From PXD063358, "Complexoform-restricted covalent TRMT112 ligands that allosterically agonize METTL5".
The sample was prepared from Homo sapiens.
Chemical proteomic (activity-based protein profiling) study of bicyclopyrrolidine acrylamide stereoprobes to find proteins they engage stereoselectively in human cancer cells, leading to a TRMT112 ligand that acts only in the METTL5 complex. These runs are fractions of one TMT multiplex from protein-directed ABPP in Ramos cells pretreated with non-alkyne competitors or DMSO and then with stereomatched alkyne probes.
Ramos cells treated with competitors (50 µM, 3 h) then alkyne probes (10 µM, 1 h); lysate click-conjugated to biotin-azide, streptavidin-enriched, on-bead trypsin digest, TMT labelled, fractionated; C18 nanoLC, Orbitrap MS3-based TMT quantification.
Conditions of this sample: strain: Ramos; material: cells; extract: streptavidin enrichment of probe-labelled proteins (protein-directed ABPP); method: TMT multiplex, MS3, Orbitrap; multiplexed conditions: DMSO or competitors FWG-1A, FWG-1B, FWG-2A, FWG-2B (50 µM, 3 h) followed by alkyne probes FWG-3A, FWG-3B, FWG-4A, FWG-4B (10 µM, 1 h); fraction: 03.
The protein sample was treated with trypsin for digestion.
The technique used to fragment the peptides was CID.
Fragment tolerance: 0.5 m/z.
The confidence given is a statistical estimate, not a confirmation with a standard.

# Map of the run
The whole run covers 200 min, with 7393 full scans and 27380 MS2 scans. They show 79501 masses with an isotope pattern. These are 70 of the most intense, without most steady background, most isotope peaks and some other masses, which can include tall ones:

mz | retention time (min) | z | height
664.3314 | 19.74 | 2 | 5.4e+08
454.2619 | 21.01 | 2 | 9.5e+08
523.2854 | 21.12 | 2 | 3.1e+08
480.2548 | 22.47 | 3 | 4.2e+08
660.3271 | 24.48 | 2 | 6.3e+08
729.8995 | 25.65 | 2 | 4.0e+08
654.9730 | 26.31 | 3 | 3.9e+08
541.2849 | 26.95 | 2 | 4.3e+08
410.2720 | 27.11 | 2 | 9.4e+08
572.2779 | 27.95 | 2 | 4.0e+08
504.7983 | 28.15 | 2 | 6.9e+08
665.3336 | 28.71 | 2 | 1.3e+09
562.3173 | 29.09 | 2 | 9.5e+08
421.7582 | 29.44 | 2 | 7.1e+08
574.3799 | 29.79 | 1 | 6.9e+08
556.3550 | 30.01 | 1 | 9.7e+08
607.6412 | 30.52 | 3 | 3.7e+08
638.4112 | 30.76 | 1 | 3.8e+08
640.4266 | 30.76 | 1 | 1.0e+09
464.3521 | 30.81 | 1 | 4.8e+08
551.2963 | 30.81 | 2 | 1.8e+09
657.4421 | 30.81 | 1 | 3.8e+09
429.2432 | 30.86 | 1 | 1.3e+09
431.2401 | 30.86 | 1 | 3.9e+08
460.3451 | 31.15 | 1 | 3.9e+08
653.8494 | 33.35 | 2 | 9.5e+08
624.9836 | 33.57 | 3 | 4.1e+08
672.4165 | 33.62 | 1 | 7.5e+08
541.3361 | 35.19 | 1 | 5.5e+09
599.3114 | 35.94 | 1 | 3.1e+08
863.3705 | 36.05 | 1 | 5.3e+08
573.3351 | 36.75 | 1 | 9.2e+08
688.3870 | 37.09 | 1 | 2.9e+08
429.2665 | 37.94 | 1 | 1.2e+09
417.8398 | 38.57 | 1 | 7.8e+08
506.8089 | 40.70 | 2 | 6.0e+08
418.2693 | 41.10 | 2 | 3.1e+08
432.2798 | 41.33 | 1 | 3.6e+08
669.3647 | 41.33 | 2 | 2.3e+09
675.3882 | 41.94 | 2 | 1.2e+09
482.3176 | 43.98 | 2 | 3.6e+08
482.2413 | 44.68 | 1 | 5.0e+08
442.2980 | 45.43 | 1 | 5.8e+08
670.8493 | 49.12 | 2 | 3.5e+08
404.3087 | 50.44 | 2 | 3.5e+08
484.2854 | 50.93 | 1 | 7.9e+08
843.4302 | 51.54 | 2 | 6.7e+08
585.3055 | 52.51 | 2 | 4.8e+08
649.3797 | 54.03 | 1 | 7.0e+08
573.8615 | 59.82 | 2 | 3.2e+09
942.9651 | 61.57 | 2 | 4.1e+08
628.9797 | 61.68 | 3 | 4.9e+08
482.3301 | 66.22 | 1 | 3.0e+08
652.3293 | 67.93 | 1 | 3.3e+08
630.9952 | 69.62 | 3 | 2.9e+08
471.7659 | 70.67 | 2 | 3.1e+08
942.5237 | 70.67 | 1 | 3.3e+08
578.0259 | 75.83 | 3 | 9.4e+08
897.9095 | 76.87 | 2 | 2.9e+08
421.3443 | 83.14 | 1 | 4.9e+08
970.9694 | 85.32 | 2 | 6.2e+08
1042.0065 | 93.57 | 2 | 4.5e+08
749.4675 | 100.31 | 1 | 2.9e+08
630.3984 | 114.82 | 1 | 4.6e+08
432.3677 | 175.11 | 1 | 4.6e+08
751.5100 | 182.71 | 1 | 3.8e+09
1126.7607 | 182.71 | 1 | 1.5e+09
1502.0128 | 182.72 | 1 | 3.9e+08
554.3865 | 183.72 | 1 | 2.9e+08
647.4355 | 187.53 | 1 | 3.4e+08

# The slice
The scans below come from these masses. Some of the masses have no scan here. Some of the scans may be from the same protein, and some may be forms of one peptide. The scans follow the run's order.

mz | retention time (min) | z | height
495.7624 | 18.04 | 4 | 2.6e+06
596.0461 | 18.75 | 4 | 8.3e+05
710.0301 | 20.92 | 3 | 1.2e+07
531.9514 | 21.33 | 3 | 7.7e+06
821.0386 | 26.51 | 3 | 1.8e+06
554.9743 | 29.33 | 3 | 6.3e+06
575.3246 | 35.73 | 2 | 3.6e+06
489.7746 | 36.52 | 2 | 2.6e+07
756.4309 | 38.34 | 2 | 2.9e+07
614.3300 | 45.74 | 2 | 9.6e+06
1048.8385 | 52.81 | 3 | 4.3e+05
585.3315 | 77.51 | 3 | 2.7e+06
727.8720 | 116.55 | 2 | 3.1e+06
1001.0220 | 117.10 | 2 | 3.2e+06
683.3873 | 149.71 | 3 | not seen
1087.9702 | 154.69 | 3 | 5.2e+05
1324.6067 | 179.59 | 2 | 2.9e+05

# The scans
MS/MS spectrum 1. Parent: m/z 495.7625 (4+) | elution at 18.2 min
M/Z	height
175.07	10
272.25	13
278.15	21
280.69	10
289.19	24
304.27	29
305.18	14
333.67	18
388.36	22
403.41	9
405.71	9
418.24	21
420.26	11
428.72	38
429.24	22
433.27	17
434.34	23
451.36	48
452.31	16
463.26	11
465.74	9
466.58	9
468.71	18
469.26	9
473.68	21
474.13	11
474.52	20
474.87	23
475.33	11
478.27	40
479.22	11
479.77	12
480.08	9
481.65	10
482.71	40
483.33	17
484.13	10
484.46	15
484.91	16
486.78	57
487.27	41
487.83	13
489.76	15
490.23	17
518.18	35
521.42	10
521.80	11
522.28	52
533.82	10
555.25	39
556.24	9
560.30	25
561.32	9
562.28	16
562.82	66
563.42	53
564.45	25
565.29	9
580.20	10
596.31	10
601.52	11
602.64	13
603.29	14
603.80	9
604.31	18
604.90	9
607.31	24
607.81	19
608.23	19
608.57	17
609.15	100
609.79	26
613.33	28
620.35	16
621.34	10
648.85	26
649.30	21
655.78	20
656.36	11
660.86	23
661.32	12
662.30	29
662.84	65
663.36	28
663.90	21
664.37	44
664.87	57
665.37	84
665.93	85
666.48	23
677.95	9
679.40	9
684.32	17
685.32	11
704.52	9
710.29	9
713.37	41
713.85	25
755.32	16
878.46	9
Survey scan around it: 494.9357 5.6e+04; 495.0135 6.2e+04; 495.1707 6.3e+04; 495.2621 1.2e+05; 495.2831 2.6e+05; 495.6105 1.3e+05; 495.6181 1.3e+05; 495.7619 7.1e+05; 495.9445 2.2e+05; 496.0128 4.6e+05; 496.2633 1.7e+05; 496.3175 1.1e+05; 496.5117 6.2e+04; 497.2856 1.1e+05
Likeliest peptide: (tmtpro)-EEK(tmtpro)ETAEHENR (99%)
Protein: Equilibrative nucleobase transporter 1 (SLC43A3, Q8NBI5)
Assignments:
562.82 → b4²⁺
563.42 → b2
713.37 → b7²⁺
555.25 → y4
428.72 → y7²⁺
613.33 → b5²⁺
648.85 → b6²⁺
564.45 → b2 M+1
289.19 → y2
434.34 → b1
418.24 → y3
684.32 → y5
755.32 → y6
175.07 → y1
556.24 → y4 M+1

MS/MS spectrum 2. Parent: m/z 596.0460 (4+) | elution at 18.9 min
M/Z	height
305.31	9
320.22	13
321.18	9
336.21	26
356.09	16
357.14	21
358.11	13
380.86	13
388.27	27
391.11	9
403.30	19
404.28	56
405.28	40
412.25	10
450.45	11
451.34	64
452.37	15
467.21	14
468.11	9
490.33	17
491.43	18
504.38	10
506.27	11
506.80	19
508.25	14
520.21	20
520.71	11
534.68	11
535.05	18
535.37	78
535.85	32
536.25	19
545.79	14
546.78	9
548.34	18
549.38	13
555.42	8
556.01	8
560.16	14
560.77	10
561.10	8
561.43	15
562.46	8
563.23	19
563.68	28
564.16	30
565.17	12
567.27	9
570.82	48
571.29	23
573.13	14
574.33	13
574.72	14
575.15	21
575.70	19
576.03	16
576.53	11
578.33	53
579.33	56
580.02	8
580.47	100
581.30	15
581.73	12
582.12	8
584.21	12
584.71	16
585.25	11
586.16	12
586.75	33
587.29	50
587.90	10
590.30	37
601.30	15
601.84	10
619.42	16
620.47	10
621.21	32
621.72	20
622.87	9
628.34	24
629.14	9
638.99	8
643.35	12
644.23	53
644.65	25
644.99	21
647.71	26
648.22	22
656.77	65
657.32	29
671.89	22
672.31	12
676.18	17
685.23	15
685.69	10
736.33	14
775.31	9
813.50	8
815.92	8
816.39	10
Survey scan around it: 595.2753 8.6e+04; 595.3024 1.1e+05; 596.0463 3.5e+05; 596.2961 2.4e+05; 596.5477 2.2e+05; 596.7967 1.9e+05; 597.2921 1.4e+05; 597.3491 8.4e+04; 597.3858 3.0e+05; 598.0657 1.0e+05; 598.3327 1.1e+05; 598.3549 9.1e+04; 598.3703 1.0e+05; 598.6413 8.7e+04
Likeliest peptide: NHAGSPGC(cam)EESDAGK(tmtpro)EK(tmtpro) (99%)
Protein: Caspase-2 (CASP2, P42575)
Assignments:
580.47 → y2
535.37 → y4²⁺
656.77 → b13²⁺
451.34 → y1
621.21 → b7 or b12²⁺
564.16 → b6 or b11²⁺
520.21 → b10²⁺
581.30 → y2 M+1
452.37 → y1 M+1
467.21 → b5

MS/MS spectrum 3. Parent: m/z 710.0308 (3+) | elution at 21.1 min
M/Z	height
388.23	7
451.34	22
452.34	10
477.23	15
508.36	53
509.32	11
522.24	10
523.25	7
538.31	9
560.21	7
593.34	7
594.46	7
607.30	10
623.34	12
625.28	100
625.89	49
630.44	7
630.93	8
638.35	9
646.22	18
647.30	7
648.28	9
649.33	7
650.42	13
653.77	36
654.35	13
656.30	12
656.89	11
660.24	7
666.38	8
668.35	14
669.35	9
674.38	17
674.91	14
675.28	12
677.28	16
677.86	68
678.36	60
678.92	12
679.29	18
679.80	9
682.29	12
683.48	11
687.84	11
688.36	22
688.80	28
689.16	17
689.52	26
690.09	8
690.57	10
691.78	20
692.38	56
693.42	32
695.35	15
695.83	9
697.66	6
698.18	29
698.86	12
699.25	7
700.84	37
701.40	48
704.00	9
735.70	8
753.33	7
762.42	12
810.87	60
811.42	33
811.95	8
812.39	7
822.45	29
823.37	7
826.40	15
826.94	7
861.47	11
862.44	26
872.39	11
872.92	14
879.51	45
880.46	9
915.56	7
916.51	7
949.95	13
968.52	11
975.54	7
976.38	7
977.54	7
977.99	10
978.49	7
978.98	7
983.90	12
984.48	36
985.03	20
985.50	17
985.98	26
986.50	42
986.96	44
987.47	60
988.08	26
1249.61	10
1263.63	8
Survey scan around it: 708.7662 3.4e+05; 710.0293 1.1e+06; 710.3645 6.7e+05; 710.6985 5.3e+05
Likeliest peptide: (tmtpro)-GDETDRGVDQQDGK(tmtpro) (98%)
Protein: Caspase-2 (CASP2, P42575)
Assignments:
625.28 → b9²⁺
810.87 → b12²⁺
508.36 → y2
879.51 → y5
653.77 → y9²⁺
822.45 → b5
862.44 → y5-NH3
689.52 → b10²⁺
451.34 → y1
477.23 → b2
826.40 → y12²⁺
623.34 → y3
509.32 → y2 M+1
861.47 → y5-H2O
1249.61 → b9
880.46 → y5 M+1
978.49 → b6
977.54 → y6-NH3
823.37 → b5 M+1

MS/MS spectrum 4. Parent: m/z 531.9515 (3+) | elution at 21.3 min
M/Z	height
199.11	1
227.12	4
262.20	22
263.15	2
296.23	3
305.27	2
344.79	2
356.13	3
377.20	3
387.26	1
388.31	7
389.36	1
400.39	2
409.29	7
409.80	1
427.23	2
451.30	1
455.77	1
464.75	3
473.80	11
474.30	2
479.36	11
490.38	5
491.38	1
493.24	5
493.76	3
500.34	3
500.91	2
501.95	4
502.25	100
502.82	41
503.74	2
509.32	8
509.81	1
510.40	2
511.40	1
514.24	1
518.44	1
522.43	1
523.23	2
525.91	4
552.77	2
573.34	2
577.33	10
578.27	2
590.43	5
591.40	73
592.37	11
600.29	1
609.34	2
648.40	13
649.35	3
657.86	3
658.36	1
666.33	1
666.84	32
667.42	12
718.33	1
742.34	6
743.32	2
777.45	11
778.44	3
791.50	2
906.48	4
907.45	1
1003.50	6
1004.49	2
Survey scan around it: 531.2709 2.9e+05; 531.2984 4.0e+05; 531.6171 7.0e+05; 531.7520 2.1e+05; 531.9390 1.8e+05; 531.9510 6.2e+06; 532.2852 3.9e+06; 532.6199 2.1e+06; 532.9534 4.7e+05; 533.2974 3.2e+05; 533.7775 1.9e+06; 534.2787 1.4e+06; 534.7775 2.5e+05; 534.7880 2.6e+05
Likeliest peptide: TGK(tmtpro)PEEASLDSR (99%)
Protein: Replication termination factor 2 (RTF2, Q9BY42)
Assignments:
502.25 → y9²⁺
591.40 → b3
666.84 → b10²⁺
262.20 → y2
648.40 → y6
479.36 → y10³⁺
473.80 → b6²⁺
592.37 → b3 M+1
777.45 → y7
577.33 → y5
509.32 → b7²⁺
409.29 → b5²⁺
1003.50 → y9
490.38 → y4
493.24 → y9-H2O²⁺
906.48 → y8
500.34 → b7-H2O²⁺
657.86 → b10-H2O²⁺
649.35 → y6 M+1
377.20 → y3
296.23 → b3²⁺
778.44 → y7 M+1
578.27 → y5 M+1
609.34 → b9²⁺
1004.49 → y9 M+1
491.38 → y4 M+1
907.45 → y8 M+1

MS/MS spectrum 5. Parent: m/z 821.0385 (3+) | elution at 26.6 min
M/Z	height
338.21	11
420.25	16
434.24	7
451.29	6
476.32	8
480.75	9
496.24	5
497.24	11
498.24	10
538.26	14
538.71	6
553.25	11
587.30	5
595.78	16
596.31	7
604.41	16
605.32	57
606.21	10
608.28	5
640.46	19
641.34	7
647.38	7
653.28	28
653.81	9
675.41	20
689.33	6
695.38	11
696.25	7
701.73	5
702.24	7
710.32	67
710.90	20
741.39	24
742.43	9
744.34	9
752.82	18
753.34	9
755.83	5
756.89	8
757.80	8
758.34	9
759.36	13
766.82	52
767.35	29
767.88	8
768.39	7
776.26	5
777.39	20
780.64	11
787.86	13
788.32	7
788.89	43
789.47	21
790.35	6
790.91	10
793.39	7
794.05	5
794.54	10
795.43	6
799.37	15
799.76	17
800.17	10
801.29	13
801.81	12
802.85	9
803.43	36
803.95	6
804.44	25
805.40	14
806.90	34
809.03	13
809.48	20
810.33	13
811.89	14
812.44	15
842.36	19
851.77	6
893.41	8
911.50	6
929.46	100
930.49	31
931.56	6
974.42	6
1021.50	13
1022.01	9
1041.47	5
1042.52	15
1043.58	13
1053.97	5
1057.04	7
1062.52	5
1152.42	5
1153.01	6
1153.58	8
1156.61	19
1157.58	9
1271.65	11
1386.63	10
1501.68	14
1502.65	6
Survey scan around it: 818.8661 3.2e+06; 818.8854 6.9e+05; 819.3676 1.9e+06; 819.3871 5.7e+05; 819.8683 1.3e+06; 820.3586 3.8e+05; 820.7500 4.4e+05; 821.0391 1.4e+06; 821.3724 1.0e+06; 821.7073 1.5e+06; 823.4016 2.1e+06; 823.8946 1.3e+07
Likeliest peptide: (tmtpro)-DSTSQHDDDNISTTSGFSSR (99%)
Protein: Nuclear pore complex protein Nup153 (NUP153, P49790)
Assignments:
929.46 → y9
710.32 → b10²⁺
766.82 → b11²⁺
930.49 → y9 M+1
653.28 → b9²⁺
741.39 → y7
1156.61 → y11
842.36 → y8
640.46 → y6
595.78 → b8²⁺
420.25 → b1
1042.52 → y10
538.26 → b7²⁺
1501.68 → y14
1021.50 → y19²⁺
695.38 → b4
1271.65 → y12
553.25 → y5
1386.63 → y13
480.75 → b6²⁺
1157.58 → y11 M+1
742.43 → y7 M+1
1057.04 → b17²⁺
641.34 → y6 M+1
1502.65 → y14 M+1
974.42 → b16-H2O²⁺
608.28 → b3
496.24 → y4

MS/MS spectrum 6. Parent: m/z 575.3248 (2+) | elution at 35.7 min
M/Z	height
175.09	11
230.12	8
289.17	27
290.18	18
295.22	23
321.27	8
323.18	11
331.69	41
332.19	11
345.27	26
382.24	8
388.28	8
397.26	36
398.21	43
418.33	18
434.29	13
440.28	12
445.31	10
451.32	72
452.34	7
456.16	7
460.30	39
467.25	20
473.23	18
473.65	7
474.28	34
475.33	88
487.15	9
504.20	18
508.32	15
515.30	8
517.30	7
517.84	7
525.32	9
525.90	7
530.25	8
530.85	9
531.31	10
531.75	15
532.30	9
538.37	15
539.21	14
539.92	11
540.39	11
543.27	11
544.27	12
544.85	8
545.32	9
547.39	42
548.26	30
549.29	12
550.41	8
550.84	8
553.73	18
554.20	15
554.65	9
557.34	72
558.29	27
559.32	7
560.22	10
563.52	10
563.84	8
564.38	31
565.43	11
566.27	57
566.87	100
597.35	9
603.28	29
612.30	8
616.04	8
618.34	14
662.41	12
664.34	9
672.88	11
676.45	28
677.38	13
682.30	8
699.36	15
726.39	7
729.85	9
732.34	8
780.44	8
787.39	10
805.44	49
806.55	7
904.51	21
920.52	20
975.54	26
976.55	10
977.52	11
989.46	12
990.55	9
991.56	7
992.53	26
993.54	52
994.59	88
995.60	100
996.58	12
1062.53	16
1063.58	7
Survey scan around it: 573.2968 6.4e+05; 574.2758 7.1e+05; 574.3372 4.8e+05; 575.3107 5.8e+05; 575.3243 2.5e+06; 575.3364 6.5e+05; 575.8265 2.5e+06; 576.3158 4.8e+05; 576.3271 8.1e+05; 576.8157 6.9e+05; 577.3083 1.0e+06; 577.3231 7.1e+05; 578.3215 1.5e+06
Likeliest peptide: (tmtpro)-LEEEVAR (99%)
Protein: Inositol 1,4,5-trisphosphate receptor-interacting protein (ITPRIP, Q8IWB1)
Assignments:
566.27 → precursor-H2O²⁺
805.44 → b4
547.39 → b2
474.28 → y4
603.28 → y5
676.45 → b3
975.54 → b6
345.27 → y3
904.51 → b5
418.33 → b1
677.38 → b3 M+1
175.09 → y1
976.55 → b6 M+1
787.39 → b4-H2O
732.34 → y6
806.55 → b4 M+1
456.16 → y4-H2O

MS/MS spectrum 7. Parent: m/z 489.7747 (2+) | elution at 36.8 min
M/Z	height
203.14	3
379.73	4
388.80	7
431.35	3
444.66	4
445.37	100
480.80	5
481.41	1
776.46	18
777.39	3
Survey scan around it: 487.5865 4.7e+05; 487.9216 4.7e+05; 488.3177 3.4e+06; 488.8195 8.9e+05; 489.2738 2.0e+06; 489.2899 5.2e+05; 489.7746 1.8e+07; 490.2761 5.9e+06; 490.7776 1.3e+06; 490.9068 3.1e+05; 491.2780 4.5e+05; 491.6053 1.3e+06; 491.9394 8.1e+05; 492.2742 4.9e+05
Likeliest peptide: (tmtpro)-ESPSAIA (60%)
Protein: Equilibrative nucleobase transporter 1 (SLC43A3, Q8NBI5), if the peptide is right
Assignments:
776.46 → b5
480.80 → precursor-H2O²⁺
203.14 → y2
777.39 → b5 M+1

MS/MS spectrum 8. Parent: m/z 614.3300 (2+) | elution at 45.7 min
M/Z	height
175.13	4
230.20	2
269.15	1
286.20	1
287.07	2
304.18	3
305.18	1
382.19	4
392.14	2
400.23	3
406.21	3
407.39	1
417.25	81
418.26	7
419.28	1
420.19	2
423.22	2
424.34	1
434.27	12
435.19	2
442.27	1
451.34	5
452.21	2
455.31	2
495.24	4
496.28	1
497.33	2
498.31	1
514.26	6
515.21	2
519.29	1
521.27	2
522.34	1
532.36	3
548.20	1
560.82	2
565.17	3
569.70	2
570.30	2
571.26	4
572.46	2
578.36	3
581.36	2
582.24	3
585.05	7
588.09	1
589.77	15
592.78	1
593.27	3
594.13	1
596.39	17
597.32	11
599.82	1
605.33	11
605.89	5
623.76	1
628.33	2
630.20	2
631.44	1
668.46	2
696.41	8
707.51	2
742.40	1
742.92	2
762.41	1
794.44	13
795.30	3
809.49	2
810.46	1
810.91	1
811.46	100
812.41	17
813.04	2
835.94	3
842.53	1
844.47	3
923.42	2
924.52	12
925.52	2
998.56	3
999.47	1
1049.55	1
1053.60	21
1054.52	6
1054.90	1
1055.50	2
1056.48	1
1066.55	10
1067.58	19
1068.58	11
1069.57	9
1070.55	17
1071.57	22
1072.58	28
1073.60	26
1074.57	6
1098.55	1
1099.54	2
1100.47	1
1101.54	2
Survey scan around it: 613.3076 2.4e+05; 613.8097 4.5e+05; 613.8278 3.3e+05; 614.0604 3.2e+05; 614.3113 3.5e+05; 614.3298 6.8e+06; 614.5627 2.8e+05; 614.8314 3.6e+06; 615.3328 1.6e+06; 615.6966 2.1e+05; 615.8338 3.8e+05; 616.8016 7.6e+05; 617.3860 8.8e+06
Likeliest peptide: (tmtpro)-EYVDLER (99%)
Protein: Core-binding factor subunit beta (CBFB, Q13951)
Assignments:
811.46 → b4
417.25 → y3
1053.60 → b6
812.41 → b4 M+1
794.44 → y6
924.52 → b5
434.27 → b1
597.32 → b2
605.33 → precursor-H2O²⁺
696.41 → b3
418.26 → y3 M+1
514.26 → y4-H2O
1054.52 → b6 M+1
175.13 → y1
304.18 → y2
795.30 → y6 M+1
400.23 → y3-NH3
532.36 → y4
406.21 → a1
925.52 → b5 M+1
287.07 → y2-NH3
435.19 → b1 M+1

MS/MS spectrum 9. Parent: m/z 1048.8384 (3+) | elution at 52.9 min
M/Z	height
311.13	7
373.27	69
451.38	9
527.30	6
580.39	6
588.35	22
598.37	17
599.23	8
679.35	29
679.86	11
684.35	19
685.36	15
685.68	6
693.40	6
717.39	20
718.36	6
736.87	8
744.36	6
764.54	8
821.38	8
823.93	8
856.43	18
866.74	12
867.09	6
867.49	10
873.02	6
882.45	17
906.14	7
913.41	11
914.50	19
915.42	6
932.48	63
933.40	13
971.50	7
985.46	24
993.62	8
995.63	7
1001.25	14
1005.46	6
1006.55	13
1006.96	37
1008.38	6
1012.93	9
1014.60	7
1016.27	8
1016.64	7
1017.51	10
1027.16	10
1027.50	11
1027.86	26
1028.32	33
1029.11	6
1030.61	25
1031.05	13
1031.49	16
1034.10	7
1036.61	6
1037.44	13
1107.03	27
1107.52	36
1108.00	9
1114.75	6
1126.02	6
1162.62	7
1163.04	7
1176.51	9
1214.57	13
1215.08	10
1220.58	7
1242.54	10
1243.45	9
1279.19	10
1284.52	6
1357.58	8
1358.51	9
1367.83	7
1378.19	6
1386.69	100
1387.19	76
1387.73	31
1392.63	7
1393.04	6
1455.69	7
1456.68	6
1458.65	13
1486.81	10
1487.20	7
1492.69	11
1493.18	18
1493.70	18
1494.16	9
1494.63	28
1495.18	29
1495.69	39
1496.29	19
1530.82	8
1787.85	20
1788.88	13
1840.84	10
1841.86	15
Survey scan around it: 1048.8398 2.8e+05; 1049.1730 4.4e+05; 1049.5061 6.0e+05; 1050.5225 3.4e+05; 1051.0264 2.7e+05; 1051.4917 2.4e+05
Likeliest peptide: (tmtpro)-GPEESQPPQLYAADEEEAPGTRDPTR (90%)
Protein: Exosome complex component MTR3 (EXOSC6, Q5RKV6)
Assignments:
1386.69 → b23²⁺
373.27 → y3
932.48 → b6
1107.52 → y20²⁺
679.35 → y12²⁺
588.35 → b3
1787.85 → b14
717.39 → b4
914.50 → b6-H2O
684.35 → b10²⁺
882.45 → y8-NH3
933.40 → b6 M+1
1214.57 → y22²⁺
1788.88 → b14 M+1
1279.19 → y23²⁺
1357.58 → y12
1530.82 → b11
736.87 → y13²⁺
1455.69 → y13-NH3
1392.63 → y25²⁺
1367.83 → b10
1014.60 → b16-H2O²⁺
1114.75 → b18-H2O²⁺
1456.68 → y13-NH3 M+1
718.36 → b4 M+1

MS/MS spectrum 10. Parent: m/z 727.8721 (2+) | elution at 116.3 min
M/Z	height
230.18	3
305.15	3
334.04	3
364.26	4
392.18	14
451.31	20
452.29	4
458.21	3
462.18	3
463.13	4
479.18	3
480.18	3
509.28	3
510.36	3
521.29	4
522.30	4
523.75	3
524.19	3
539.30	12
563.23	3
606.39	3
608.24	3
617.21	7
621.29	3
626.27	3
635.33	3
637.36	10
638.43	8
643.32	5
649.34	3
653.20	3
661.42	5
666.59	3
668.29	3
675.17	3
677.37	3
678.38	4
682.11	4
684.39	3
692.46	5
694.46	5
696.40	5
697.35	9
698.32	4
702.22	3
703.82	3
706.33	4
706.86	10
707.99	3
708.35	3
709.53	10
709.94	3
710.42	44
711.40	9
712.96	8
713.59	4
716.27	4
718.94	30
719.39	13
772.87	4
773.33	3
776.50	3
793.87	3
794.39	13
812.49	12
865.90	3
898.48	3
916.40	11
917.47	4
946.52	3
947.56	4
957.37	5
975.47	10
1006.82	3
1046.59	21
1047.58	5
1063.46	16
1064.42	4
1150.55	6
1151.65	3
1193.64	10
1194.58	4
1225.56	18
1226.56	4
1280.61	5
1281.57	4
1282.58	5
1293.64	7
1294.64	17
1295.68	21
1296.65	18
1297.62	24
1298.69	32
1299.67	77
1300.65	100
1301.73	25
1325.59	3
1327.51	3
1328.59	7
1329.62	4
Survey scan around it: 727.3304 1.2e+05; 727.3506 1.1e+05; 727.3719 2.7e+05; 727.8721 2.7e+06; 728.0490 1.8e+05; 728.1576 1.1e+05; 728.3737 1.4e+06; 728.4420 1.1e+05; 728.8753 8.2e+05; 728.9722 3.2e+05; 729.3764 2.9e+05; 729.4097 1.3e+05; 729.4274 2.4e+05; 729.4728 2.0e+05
Likeliest peptide: (tmtpro)-SFWSYAFSR (99%)
Protein: Equilibrative nucleobase transporter 1 (SLC43A3, Q8NBI5)
Assignments:
718.94 → precursor-H2O²⁺
1046.59 → b6
1063.46 → y8
392.18 → b1
794.39 → b4-H2O
539.30 → b2
812.49 → b4
916.40 → y7
1193.64 → b7
975.47 → b5
697.35 → a3
1047.58 → b6 M+1
643.32 → y5
957.37 → b5-H2O
1280.61 → b8
1064.42 → y8 M+1
917.47 → y7 M+1
1281.57 → b8 M+1
521.29 → b2-H2O
1194.58 → b7 M+1
364.26 → a1
626.27 → y5-NH3
898.48 → y7-H2O
462.18 → y4-H2O

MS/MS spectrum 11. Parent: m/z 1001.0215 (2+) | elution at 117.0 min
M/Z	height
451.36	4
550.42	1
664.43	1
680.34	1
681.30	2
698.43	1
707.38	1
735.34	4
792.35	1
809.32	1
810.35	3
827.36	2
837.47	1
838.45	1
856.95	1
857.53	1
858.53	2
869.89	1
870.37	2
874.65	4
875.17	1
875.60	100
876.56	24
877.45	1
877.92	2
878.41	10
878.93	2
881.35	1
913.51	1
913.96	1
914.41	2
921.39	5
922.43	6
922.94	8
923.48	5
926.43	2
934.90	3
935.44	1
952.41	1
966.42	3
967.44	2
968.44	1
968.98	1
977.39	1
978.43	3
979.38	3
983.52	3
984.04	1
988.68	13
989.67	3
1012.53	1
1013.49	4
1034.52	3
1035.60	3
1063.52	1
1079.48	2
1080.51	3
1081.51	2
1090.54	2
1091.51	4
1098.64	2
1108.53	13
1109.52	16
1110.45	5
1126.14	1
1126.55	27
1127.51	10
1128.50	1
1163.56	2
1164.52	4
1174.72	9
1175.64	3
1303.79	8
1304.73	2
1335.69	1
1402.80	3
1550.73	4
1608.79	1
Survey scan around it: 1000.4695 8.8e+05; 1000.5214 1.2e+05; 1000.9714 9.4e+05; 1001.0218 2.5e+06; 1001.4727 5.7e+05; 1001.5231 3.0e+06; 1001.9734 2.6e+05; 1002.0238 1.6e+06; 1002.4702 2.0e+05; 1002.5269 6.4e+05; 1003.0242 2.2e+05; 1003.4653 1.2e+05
Likeliest peptide: unidentified

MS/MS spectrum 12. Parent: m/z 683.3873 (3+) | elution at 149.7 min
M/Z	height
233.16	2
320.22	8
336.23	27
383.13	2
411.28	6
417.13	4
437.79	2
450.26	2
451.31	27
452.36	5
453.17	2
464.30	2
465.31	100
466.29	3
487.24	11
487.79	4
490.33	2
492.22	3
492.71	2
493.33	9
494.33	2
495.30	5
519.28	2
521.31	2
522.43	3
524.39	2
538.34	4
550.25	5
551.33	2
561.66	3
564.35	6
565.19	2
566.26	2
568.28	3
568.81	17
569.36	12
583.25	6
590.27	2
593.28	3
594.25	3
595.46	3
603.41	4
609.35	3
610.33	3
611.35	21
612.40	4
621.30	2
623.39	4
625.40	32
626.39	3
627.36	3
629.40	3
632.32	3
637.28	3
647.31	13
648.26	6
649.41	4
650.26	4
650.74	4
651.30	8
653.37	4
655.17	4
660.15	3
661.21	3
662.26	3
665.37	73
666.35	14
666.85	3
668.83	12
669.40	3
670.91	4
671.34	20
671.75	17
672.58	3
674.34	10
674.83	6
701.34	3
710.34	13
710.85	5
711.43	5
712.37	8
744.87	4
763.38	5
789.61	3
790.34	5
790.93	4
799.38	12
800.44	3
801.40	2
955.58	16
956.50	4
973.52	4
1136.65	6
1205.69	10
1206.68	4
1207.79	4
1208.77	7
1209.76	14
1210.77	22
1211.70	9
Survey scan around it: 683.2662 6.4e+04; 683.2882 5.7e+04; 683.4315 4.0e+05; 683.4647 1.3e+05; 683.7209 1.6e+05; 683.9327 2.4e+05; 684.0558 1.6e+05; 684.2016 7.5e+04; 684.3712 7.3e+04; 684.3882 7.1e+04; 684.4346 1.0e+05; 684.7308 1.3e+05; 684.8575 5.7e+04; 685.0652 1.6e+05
Likeliest peptide: (tmtpro)-ALGWAAVYLSTC(cam)K(tmtpro) (90%)
Protein: Tapasin (TAPBP, O15533)
Assignments:
625.40 → b9²⁺
451.31 → y1
611.35 → y2
568.81 → b8²⁺
955.58 → b7-H2O
710.34 → b11-H2O²⁺
668.83 → b10²⁺
799.38 → y4
487.24 → b7²⁺
712.37 → y3
1136.65 → b8
452.36 → y1 M+1
973.52 → b7
612.40 → y2 M+1
956.50 → b7-H2O M+1
800.44 → y4 M+1

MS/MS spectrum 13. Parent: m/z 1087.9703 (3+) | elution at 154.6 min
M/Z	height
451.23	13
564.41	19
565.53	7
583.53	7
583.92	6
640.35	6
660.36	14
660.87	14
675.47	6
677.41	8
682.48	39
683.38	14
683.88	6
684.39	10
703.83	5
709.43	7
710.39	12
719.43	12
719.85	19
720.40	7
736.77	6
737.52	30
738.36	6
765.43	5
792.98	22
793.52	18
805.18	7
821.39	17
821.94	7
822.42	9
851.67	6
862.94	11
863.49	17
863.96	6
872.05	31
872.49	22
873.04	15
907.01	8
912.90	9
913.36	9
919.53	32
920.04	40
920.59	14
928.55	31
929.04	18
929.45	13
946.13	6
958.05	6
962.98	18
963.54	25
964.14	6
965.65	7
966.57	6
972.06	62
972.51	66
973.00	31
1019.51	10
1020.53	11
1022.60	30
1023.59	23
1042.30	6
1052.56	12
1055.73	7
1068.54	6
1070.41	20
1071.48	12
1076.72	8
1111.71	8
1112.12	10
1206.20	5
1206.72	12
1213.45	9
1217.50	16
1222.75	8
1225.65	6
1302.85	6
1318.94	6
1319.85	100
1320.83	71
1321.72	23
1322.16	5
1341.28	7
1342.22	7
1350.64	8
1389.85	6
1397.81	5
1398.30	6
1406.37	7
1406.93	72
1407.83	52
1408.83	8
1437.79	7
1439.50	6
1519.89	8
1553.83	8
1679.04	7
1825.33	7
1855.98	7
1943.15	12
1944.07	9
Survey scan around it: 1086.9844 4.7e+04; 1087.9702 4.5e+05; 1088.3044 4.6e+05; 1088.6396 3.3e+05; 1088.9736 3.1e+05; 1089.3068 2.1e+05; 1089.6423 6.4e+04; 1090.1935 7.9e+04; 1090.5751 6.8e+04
Likeliest peptide: (tmtpro)-K(tmtpro)PAFNLSAFGTLSPSLGNSSILK(tmtpro) (99%)
Protein: Nuclear pore complex protein Nup153 (NUP153, P49790)
Assignments:
1319.85 → y10
1320.83 → y10 M+1
972.51 → b13²⁺
919.53 → b12-H2O²⁺
928.55 → b12²⁺
872.05 → b11²⁺
737.52 → b1
1022.60 → y7
1023.59 → y7 M+1
792.98 → b9²⁺
564.41 → y2
962.98 → b13-H2O²⁺
863.49 → b11-NH3²⁺ or b11-H2O²⁺
821.39 → b10²⁺
660.87 → y10²⁺
451.23 → y1
1943.15 → b13
719.43 → b8²⁺
1052.56 → b4
1020.53 → b14²⁺
913.36 → y15²⁺
1944.07 → b13 M+1
677.41 → y3
1519.89 → y12
1222.75 → y9
1111.71 → b16-H2O²⁺
1855.98 → b12
965.65 → y6
565.53 → y2 M+1
1406.37 → b22²⁺
709.43 → a1
1437.79 → b8
851.67 → y5
738.36 → b1 M+1
683.88 → b7²⁺
640.35 → b6²⁺
583.92 → b5²⁺
1302.85 → y10-NH3
703.83 → y11²⁺

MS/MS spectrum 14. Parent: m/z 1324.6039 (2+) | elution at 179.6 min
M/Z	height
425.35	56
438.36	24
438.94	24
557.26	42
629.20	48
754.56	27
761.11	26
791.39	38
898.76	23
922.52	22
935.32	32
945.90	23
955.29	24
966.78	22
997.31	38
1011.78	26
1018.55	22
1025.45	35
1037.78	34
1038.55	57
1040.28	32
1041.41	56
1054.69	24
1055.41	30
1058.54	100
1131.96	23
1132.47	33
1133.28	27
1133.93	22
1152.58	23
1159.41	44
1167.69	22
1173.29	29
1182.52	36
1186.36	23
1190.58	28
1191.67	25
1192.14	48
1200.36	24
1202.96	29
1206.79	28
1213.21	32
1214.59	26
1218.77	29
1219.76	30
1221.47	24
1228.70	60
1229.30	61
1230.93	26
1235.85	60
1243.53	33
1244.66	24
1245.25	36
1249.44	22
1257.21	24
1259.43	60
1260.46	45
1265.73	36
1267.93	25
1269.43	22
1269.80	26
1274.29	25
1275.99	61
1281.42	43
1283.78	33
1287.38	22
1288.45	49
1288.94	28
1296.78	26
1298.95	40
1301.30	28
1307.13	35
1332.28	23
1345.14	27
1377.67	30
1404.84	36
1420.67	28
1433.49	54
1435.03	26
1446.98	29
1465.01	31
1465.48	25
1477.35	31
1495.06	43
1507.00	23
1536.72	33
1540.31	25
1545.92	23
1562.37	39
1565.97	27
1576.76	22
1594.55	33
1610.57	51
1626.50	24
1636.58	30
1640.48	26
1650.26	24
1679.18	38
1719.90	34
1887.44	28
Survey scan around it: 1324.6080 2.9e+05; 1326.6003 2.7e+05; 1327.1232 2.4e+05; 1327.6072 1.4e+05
Likeliest peptide: no confident match

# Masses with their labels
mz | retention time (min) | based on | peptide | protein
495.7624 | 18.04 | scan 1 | (tmtpro)-EEK(tmtpro)ETAEHENR | SLC43A3
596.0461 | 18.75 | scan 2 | NHAGSPGC(cam)EESDAGK(tmtpro)EK(tmtpro) | CASP2
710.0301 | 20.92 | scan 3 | (tmtpro)-GDETDRGVDQQDGK(tmtpro) | CASP2
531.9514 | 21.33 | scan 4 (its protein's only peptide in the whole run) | TGK(tmtpro)PEEASLDSR | RTF2 (rests on one peptide)
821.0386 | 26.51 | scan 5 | (tmtpro)-DSTSQHDDDNISTTSGFSSR | NUP153
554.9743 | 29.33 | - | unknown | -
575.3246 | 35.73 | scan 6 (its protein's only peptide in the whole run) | (tmtpro)-LEEEVAR | ITPRIP (rests on one peptide)
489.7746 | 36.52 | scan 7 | (tmtpro)-ESPSAIA (uncertain) | SLC43A3, if the peptide is right
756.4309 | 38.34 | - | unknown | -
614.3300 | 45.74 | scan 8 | (tmtpro)-EYVDLER | CBFB
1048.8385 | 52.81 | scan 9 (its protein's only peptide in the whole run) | (tmtpro)-GPEESQPPQLYAADEEEAPGTRDPTR | EXOSC6 (rests on one peptide)
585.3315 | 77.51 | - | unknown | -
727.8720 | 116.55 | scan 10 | (tmtpro)-SFWSYAFSR | SLC43A3
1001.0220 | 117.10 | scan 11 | unknown | -
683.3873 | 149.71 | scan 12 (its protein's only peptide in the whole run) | (tmtpro)-ALGWAAVYLSTC(cam)K(tmtpro) | TAPBP (rests on one peptide)
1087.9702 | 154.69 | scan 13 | (tmtpro)-K(tmtpro)PAFNLSAFGTLSPSLGNSSILK(tmtpro) | NUP153
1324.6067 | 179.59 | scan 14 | unknown | -

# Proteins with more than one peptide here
- Scans 1 and 10: 2 peptides of Equilibrative nucleobase transporter 1 (SLC43A3, Q8NBI5). These scans cover residues 234-244 and 269-277 of its 491 residues. Scan 7 may belong here too.
- Scans 2 and 3: 2 peptides of Caspase-2 (CASP2, P42575). These scans cover residues 322-352 of its 452 residues.
- Scans 5 and 13: 2 peptides of Nuclear pore complex protein Nup153 (NUP153, P49790). These scans cover residues 171-190 and 228-250 of its 1475 residues.